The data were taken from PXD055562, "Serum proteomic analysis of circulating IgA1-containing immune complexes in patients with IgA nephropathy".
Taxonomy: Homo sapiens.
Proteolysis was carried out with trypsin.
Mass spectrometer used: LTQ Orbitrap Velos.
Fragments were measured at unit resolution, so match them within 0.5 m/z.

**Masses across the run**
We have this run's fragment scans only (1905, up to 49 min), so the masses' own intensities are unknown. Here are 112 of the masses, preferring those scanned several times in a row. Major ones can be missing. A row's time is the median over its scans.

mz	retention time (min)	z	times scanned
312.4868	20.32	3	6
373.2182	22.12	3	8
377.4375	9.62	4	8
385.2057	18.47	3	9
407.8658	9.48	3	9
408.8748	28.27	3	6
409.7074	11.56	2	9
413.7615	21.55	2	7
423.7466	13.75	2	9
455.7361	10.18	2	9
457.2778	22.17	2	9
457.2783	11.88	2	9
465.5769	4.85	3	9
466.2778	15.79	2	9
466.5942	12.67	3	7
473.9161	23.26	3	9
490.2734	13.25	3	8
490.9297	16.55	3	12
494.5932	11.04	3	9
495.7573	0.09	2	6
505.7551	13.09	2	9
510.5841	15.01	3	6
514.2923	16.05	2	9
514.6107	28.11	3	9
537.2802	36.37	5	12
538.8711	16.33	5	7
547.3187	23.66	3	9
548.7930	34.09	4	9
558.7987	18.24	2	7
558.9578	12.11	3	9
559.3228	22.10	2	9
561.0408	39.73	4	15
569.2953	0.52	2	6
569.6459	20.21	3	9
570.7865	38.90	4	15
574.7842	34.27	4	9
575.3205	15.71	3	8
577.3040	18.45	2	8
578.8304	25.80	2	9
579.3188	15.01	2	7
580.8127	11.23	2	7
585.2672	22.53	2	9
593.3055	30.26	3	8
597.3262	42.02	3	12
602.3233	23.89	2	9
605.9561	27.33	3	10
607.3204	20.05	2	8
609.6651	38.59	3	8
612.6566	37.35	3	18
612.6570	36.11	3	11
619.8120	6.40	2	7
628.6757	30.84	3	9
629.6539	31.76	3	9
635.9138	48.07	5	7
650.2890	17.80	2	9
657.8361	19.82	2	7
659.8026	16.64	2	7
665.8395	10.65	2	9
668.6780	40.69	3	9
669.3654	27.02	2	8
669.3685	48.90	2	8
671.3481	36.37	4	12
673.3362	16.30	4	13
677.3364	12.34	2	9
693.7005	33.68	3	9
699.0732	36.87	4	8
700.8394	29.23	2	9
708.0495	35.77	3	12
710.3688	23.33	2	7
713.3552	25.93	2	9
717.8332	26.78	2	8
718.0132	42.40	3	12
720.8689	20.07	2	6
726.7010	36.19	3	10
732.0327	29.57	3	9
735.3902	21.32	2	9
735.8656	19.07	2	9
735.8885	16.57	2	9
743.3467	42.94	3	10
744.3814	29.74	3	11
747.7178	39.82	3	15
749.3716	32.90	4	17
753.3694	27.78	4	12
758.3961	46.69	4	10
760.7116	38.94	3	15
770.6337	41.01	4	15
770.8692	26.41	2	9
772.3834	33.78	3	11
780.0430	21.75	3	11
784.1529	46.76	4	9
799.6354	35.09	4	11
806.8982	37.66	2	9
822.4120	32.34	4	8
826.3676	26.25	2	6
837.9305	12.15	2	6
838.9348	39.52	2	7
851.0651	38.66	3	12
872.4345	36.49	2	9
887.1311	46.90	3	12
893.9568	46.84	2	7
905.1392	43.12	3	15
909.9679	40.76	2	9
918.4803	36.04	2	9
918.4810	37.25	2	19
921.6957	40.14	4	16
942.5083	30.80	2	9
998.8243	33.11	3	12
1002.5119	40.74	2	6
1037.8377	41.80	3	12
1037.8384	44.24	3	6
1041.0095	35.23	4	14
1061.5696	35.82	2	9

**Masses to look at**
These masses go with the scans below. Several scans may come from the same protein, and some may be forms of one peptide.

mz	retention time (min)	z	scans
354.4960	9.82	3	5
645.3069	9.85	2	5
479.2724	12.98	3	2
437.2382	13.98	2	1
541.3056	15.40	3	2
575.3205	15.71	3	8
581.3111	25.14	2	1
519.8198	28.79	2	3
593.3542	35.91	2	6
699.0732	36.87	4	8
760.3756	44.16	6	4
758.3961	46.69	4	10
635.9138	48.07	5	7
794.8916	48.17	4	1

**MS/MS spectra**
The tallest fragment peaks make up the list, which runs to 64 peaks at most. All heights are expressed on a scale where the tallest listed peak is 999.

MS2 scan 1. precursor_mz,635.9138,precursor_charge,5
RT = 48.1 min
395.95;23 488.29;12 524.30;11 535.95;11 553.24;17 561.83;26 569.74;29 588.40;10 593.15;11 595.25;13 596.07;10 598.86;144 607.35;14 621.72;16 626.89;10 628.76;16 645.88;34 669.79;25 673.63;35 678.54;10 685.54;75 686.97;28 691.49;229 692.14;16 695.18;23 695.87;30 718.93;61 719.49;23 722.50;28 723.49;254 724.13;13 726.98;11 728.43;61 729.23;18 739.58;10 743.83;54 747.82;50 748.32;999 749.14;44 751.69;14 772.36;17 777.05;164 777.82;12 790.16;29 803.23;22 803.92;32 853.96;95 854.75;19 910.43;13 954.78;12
Identified fragments:
- 645.88: y10^2
- 853.96: y14^2
- 561.83: b11^2
- 777.05: b15-H2O^2
Rank 1: ADVQAHGEGQEFSITCLVDEEEMKKLLR
Estimated probability: 90%
From: Inter-alpha-trypsin inhibitor heavy chain H1 (ITIH1, P19827)

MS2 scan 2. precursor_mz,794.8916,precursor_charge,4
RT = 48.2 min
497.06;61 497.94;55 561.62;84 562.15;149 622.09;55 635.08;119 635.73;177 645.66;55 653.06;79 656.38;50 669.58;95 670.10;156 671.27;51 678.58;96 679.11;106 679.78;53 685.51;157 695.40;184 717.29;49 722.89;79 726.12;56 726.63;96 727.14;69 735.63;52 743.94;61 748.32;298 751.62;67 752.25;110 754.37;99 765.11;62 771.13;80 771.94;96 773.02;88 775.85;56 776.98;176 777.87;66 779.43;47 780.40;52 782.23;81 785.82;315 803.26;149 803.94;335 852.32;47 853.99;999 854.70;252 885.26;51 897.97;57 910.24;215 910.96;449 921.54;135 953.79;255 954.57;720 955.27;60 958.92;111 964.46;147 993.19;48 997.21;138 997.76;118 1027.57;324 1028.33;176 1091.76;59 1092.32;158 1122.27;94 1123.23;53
Identified fragments:
- 695.40: y11^2
- 853.99: y14^2
- 910.96: y15^2
- 1027.57: y17^2
- 685.51: y17^3
- 1092.32: y18^2
- 964.46: y25^3
- 735.63: b14^2
- 785.82: b15^2
- 776.98: b15-H2O^2
- 679.11: b13^2 or b7
Rank 1: ADVQAHGEGQEFSITCLVDEEEMKKLLR as its M+1 isotope
Estimated probability: 99%
From: Inter-alpha-trypsin inhibitor heavy chain H1 (ITIH1, P19827)

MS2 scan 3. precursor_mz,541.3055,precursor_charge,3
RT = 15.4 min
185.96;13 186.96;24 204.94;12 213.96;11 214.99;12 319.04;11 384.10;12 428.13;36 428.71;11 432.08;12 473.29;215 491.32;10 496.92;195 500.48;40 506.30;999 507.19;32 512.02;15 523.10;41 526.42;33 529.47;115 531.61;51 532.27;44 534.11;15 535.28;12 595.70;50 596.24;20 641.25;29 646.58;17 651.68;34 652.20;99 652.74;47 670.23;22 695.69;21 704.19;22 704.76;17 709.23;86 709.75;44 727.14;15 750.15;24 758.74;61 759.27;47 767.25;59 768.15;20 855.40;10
Identified fragments:
- 767.25: y7
- 704.19: y13^2
- 428.13: b8^2
- 595.70: b11^2
- 473.29: b13^3
- 758.74: b14^2
- 506.30: b14^3
- 709.23: b13^2 or b7-H2O
- 768.15: y7 isotope
Rank 1: TIDRLAGKPTHINVS
Estimated probability: 99%
From: Immunoglobulin alpha-2 heavy chain (P0DOX2)

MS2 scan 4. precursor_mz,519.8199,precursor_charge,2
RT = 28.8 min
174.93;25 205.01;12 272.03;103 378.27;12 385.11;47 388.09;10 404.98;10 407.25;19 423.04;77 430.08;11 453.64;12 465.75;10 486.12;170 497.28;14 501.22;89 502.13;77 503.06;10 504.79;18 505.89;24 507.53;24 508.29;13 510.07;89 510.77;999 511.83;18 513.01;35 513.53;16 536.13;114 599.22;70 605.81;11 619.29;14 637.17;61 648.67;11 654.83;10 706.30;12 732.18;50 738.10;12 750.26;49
Identified fragments:
- 174.93: y1
- 272.03: y2
- 385.11: y3
- 486.12: y4
- 599.22: y5
- 423.04: b4-NH3
- 536.13: b5-NH3
- 637.17: b6-NH3
- 750.26: b7-NH3
- 510.77: parent-H2O^2
Rank 1: QPTLLTLPR
Estimated probability: 99%
From: Plasma protease C1 inhibitor (SERPING1, P05155)

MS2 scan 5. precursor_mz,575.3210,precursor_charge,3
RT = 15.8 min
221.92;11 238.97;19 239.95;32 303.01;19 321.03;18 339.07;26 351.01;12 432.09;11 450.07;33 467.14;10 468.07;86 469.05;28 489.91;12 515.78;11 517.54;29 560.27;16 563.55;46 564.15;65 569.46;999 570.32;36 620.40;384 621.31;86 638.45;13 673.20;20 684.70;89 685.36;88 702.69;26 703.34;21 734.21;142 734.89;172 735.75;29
Identified fragments: -
Rank 1: not identified

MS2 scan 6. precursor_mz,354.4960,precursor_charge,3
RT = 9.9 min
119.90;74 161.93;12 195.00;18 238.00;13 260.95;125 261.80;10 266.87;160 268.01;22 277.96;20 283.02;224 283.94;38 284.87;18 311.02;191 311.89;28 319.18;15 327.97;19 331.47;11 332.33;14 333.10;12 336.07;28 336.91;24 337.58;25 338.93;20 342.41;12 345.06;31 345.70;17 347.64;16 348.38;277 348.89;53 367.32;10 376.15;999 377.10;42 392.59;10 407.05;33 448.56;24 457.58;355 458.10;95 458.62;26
Identified fragments:
- 277.96: y2
- 407.05: y3
- 376.15: y6^2
- 457.58: y7^2
- 311.02: b2
- 260.95: y2-NH3
- 283.02: a2
- 348.38: parent-H2O^3
Rank 1: FYSEKECR
Estimated probability: 99%
From: Protein AMBP (AMBP, P02760)

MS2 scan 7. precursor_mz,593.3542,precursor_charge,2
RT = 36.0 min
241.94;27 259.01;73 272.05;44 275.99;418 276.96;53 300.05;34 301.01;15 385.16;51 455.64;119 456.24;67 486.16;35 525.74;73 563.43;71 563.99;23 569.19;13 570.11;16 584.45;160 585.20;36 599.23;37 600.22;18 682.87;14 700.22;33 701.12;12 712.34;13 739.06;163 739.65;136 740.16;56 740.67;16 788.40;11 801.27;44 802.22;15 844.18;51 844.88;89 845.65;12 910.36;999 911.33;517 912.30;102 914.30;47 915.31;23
Relative to scan 4, this peptide measures about 147.07 Da heavier. The peaks in common include that scan's y2, y3, y4 and y5.
Identified fragments:
- 272.05: y2
- 385.16: y3
- 486.16: y4
- 599.23: y5
- 300.05: y5^2
- 910.36: y8
- 455.64: y8^2
- 275.99: b2
- 700.22: b6
- 801.27: b7
- 914.30: b8
- 259.01: b2-NH3
- 569.19: b5-H2O
- 570.11: b5-NH3
- 584.45: parent-H2O^2
- 600.22: y5 isotope
- 701.12: b6 isotope
- 802.22: b7 isotope
- 911.33: y8 isotope
- 915.31: b8 isotope
Rank 1: FQPTLLTLPR
Estimated probability: 99%
From: Plasma protease C1 inhibitor (SERPING1, P05155)

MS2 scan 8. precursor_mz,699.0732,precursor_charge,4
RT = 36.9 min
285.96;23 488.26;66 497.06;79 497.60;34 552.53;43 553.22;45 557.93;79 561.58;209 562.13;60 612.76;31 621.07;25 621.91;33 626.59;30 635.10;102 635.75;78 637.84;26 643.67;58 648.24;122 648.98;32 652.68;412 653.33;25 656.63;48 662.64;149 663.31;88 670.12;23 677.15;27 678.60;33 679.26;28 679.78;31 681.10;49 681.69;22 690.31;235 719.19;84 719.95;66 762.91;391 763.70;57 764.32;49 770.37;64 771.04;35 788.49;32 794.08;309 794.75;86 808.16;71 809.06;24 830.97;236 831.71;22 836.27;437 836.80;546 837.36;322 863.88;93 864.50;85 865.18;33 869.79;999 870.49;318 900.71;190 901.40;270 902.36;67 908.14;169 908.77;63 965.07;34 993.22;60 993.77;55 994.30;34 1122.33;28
Identified fragments:
- 762.91: y13^2
- 836.27: y14^2
- 901.40: y15^2
- 965.07: y16^2
- 794.08: y21^3
- 869.79: y23^3
- 679.26: b7
- 561.58: b11^2
- 635.10: b12^2
- 830.97: y22-H2O^3
- 863.88: y23-H2O^3
- 662.64: y17^3 or y11^2
- 719.19: y12^2 or y19-NH3^3
- 908.14: y24^3 or y7
Rank 1: ADVQAHGEGQEFSITCLVDEEEMKK
Estimated probability: 99%
From: Inter-alpha-trypsin inhibitor heavy chain H1 (ITIH1, P19827)

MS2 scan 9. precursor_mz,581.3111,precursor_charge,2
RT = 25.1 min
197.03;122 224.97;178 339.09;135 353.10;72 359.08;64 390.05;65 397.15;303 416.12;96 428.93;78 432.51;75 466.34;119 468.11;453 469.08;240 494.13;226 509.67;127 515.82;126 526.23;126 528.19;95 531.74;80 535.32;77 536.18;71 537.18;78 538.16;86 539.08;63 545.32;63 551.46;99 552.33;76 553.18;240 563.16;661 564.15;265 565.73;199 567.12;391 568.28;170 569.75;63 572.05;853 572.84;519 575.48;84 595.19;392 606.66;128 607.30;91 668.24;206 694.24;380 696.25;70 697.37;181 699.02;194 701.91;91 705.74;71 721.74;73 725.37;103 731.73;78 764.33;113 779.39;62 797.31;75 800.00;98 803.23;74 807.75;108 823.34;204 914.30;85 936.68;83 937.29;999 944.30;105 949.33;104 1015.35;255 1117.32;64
Identified fragments:
- 494.13: y4
- 595.19: y5
- 694.24: y6
- 468.11: b5
- 567.12: b6
- 668.24: b7
- 1015.35: b10
- 390.05: y3-NH3
- 572.05: parent-H2O^2
- 568.28: b6 isotope
Rank 1: SGIPIVTSPYQ
Estimated probability: 95%
From: Complement C3 (C3, P01024)

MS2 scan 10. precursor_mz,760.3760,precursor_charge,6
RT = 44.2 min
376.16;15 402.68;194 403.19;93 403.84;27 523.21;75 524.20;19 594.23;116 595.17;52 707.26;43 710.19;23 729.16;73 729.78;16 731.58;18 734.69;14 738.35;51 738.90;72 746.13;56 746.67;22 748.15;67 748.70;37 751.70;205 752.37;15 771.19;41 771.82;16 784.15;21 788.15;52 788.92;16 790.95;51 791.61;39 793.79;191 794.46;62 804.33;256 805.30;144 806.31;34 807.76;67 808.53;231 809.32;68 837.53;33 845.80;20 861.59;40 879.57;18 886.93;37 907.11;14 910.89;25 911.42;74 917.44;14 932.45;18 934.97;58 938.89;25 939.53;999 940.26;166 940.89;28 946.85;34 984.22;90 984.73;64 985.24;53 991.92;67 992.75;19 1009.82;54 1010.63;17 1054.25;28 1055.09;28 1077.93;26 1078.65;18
Identified fragments:
- 403.19: y3
- 940.26: y16^2
Rank 1: LDPLRGHYFLFDCPGQVELCTHHGALRSIFSQMAQWDLR
Estimated probability: 90%
From: GPN-loop GTPase 2 (GPN2, Q9H9Y4)

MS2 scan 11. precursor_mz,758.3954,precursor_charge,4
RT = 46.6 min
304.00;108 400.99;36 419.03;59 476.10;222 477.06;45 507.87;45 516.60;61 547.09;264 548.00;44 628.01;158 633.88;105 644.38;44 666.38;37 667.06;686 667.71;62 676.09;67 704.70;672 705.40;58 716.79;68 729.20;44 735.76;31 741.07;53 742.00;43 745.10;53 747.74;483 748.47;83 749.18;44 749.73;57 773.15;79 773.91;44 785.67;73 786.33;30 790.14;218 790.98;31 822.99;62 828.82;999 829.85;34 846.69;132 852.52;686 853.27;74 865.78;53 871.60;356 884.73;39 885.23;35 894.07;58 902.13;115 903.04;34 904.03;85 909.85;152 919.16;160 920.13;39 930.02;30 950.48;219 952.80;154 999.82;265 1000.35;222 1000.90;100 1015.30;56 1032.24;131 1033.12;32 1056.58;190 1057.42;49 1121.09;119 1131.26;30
Identified fragments:
- 304.00: y2
- 419.03: y3
- 476.10: y4
- 547.09: y5
- 676.09: y6
- 790.14: y7
- 919.16: y8
- 1032.24: y9
- 516.60: y9^2
- 716.79: y13^2
- 894.07: b16^2
- 950.48: b17^2
- 633.88: b17^3
- 999.82: b18^2
- 667.06: b18^3
- 1056.58: b19^2
- 704.70: b19^3
- 1121.09: b20^2
- 747.74: b20^3
- 828.82: b22^3
- 852.52: b23^3
- 871.60: b24^3
- 909.85: b25^3
- 952.80: b26^3
- 400.99: y3-H2O
- 902.13: y8-NH3
- 1015.30: y9-NH3
- 477.06: y4 isotope
- 548.00: y5 isotope
- 790.98: y7 isotope
- 903.04: y8-NH3 isotope
- 920.13: y8 isotope
- 1033.12: y9 isotope
Rank 1: ILQMSLDHHIVTPLTSLVIENEAGDER
Estimated probability: 99%
From: Inter-alpha-trypsin inhibitor heavy chain H2 (ITIH2, P19823)

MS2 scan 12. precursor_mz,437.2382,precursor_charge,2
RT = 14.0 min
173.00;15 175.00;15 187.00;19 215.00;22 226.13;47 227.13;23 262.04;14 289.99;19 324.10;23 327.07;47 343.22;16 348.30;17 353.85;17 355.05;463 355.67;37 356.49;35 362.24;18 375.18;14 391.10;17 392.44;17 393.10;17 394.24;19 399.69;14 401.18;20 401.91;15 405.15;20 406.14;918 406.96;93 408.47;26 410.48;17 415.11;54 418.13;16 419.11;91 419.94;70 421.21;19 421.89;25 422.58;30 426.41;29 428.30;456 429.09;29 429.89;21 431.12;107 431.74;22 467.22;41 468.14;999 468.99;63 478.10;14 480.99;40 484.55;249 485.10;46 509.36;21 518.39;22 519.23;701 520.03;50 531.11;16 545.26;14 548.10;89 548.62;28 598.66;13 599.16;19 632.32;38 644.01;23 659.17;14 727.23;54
Identified fragments:
- 519.23: y4
- 632.32: y5
- 355.05: b3
- 484.55: b4
- 467.22: b4-NH3
- 428.30: parent-H2O^2
- 520.03: y4 isotope
Rank 1: QIIEQDK
Estimated probability: 60%

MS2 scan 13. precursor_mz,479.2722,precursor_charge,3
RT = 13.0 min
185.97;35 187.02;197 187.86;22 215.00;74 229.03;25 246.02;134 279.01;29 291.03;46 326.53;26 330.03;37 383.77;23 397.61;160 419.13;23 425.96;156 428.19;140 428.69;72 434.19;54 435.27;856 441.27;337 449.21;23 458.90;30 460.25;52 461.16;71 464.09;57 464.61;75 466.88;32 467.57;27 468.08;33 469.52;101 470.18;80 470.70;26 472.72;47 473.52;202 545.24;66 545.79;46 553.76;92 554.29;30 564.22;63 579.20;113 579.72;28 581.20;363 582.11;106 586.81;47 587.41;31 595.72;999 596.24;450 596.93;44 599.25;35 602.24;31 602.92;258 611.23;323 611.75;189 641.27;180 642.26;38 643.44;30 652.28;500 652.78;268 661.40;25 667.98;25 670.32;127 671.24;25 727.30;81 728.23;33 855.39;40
Against scan 3, this peptide measures about 186.10 Da lighter. Shared peaks include scan 3's b8^2 and b11^2. Shifted by that mass, divided by the ion's charge: scan 3's y7 to 581.20 (y5 here), y13^2 to 611.23 (y11^2 here).
Identified fragments:
- 246.02: y2
- 581.20: y5
- 383.77: y7^2
- 553.76: y10^2
- 611.23: y11^2
- 667.98: y12^2
- 215.00: b2
- 330.03: b3
- 599.25: b5
- 670.32: b6
- 727.30: b7
- 855.39: b8
- 428.19: b8^2
- 595.72: b11^2
- 397.61: b11^3
- 652.28: b12^2
- 435.27: b12^3
- 187.02: a2
- 473.52: parent-H2O^3
- 582.11: y5 isotope
- 671.24: b6 isotope
- 728.23: b7 isotope
Rank 1: TIDRLAGKPTHIN
Estimated probability: 99%
From: Immunoglobulin alpha-2 heavy chain (P0DOX2)

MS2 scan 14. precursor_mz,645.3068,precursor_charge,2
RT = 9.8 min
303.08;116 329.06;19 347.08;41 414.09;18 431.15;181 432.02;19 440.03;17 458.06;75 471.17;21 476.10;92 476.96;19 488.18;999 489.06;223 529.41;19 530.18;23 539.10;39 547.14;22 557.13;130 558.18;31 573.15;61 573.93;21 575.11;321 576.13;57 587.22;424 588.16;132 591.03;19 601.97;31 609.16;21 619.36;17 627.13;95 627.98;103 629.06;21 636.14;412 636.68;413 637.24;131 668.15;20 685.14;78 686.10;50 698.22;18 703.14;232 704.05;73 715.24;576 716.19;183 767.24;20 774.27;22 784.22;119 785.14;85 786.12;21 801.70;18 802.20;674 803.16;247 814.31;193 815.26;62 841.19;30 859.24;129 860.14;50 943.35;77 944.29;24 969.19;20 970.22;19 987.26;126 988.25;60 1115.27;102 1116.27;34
Identified fragments:
- 303.08: y2
- 431.15: y3
- 488.18: y4
- 587.22: y5
- 715.24: y6
- 814.31: y7
- 943.35: y8
- 573.15: y10^2
- 347.08: b4
- 476.10: b5
- 575.11: b6
- 703.14: b7
- 802.20: b8
- 859.24: b9
- 987.26: b10
- 1115.27: b11
- 471.17: y4-NH3
- 458.06: b5-H2O
- 557.13: b6-H2O
- 685.14: b7-H2O
- 784.22: b8-H2O
- 841.19: b9-H2O
- 547.14: a6
- 774.27: a8
- 636.14: parent-H2O^2
- 432.02: y3 isotope
- 476.96: b5 isotope
- 489.06: y4 isotope
- 558.18: b6-H2O isotope
- 576.13: b6 isotope
- 588.16: y5 isotope
- 704.05: b7 isotope
- 716.19: y6 isotope
- 803.16: b8 isotope
- 815.26: y7 isotope
- 860.14: b9 isotope
- 944.29: y8 isotope
- 988.25: b10 isotope
- 1116.27: b11 isotope
Rank 1: SGSDEVQVGQQR
Estimated probability: 99%
From: Complement C3 (C3, P01024)

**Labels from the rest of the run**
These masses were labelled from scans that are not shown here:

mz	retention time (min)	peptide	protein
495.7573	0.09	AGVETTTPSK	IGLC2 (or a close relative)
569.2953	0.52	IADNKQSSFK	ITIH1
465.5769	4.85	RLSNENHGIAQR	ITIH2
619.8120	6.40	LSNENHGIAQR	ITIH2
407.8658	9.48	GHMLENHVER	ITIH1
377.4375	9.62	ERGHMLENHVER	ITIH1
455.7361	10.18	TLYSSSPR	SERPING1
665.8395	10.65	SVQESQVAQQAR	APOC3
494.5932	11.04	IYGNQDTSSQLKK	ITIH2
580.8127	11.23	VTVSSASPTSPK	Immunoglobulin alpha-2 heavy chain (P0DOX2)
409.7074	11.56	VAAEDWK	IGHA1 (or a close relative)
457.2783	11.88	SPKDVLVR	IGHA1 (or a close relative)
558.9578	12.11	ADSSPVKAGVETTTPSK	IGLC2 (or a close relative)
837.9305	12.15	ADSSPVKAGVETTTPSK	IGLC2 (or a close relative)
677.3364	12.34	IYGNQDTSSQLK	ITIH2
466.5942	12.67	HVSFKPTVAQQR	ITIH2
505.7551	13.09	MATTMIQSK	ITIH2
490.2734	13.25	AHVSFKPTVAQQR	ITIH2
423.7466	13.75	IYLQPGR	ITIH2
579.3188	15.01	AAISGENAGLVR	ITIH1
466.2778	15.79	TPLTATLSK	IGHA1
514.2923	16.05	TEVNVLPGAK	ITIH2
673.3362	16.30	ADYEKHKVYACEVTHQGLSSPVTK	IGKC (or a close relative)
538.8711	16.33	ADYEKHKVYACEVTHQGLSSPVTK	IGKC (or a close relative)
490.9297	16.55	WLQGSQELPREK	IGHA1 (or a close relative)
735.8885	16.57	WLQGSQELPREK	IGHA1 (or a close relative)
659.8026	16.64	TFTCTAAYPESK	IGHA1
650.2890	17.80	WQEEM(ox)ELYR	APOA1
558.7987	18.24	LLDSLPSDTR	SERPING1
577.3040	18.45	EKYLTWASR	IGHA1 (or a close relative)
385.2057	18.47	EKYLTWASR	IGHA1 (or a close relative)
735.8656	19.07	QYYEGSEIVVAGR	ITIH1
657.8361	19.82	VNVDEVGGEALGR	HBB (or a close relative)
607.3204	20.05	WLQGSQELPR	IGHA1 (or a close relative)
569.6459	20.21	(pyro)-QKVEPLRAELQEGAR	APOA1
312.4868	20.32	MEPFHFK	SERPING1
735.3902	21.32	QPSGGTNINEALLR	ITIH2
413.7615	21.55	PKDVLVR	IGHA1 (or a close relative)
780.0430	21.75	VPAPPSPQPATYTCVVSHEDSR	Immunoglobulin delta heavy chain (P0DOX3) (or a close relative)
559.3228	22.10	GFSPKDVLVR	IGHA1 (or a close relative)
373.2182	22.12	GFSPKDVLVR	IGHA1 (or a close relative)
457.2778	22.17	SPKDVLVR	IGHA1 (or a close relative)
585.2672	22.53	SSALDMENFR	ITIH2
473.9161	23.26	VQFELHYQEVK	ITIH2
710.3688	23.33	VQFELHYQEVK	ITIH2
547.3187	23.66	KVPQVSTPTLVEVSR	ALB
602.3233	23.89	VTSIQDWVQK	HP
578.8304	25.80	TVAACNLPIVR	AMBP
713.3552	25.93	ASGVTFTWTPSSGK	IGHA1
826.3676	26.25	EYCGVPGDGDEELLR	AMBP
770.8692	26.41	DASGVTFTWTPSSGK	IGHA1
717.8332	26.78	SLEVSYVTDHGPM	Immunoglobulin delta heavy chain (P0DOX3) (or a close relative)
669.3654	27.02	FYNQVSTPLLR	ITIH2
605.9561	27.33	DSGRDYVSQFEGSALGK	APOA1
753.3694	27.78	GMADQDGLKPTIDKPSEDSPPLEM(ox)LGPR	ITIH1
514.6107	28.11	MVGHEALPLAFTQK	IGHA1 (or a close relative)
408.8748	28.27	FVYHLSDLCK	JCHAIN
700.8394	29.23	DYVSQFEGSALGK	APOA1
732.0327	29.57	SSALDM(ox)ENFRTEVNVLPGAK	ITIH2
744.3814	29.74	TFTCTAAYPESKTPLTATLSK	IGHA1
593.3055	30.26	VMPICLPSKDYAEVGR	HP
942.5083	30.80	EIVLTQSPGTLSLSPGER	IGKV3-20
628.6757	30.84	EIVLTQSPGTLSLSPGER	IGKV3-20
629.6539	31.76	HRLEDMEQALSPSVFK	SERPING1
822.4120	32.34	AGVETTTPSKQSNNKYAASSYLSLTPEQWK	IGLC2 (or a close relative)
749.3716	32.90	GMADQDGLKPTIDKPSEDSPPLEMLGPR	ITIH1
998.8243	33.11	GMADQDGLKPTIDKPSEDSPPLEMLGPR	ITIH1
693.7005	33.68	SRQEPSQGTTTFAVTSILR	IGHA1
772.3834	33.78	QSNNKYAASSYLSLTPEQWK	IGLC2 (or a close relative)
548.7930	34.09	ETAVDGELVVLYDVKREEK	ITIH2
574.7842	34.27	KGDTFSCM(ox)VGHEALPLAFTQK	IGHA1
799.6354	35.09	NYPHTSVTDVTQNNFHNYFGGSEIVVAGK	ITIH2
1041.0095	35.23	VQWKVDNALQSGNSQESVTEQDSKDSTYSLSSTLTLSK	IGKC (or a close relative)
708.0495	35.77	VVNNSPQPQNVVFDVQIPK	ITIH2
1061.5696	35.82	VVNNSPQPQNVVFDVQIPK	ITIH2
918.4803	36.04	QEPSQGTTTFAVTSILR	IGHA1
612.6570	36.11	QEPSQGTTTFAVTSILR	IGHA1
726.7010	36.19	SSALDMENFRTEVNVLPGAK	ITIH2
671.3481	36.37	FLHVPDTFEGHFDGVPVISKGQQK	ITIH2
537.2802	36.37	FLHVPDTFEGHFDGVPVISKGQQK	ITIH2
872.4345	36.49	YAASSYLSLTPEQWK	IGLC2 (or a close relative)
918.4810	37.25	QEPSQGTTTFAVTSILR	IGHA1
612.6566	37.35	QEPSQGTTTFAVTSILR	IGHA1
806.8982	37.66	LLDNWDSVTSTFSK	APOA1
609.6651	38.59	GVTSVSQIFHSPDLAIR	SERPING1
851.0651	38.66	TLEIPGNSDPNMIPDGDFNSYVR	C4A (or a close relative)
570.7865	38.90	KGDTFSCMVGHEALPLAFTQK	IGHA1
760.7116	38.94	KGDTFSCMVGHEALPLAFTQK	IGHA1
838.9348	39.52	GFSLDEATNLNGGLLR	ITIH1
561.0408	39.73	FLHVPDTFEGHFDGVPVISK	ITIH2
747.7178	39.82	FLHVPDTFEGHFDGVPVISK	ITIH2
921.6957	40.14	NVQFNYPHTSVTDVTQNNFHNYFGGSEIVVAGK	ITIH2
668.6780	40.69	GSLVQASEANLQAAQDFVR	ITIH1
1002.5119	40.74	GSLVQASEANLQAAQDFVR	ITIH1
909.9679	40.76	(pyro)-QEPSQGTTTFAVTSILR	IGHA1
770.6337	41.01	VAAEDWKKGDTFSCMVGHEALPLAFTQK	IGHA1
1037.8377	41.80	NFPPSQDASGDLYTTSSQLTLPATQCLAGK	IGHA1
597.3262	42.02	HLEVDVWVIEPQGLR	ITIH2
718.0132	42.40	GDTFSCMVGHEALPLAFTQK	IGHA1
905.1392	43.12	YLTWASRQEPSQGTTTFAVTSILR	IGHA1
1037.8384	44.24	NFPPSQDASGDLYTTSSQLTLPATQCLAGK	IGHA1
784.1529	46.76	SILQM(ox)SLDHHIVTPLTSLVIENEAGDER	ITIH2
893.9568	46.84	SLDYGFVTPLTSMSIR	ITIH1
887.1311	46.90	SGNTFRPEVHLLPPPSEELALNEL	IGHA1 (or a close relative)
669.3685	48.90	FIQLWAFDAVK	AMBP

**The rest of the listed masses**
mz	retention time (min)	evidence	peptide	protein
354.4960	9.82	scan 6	FYSEKECR	AMBP
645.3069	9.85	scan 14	SGSDEVQVGQQR	C3
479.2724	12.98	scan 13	TIDRLAGKPTHIN	Immunoglobulin alpha-2 heavy chain (P0DOX2)
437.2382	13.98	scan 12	QIIEQDK (uncertain)	-
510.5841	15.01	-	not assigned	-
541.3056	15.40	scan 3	TIDRLAGKPTHINVS	Immunoglobulin alpha-2 heavy chain (P0DOX2)
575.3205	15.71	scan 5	not assigned	-
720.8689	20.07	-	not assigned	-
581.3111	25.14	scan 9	SGIPIVTSPYQ	C3
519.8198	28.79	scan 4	QPTLLTLPR	SERPING1
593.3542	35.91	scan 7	FQPTLLTLPR	SERPING1
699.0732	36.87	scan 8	ADVQAHGEGQEFSITCLVDEEEMKK	ITIH1
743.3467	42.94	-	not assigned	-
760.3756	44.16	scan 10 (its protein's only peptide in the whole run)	LDPLRGHYFLFDCPGQVELCTHHGALRSIFSQMAQWDLR	GPN2 (rests on one peptide)
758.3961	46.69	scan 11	ILQMSLDHHIVTPLTSLVIENEAGDER	ITIH2
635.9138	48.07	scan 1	ADVQAHGEGQEFSITCLVDEEEMKKLLR	ITIH1
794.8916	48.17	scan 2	ADVQAHGEGQEFSITCLVDEEEMKKLLR as its M+1 isotope	ITIH1

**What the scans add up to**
- Scans 1, 2 and 8: 2 peptides of Inter-alpha-trypsin inhibitor heavy chain H1 (ITIH1, P19827). These scans cover residues 525-552 of its 911 residues.
- Scans 3 and 13: 2 peptides of Immunoglobulin alpha-2 heavy chain (P0DOX2). These scans cover residues 430-444 of its 455 residues.
- Scans 4 and 7: 2 peptides of Plasma protease C1 inhibitor (SERPING1, P05155). These scans cover residues 391-400 of its 500 residues.
- Scans 9 and 14: 2 peptides of Complement C3 (C3, P01024). These scans cover residues 344-354 and 1571-1582 of its 1663 residues.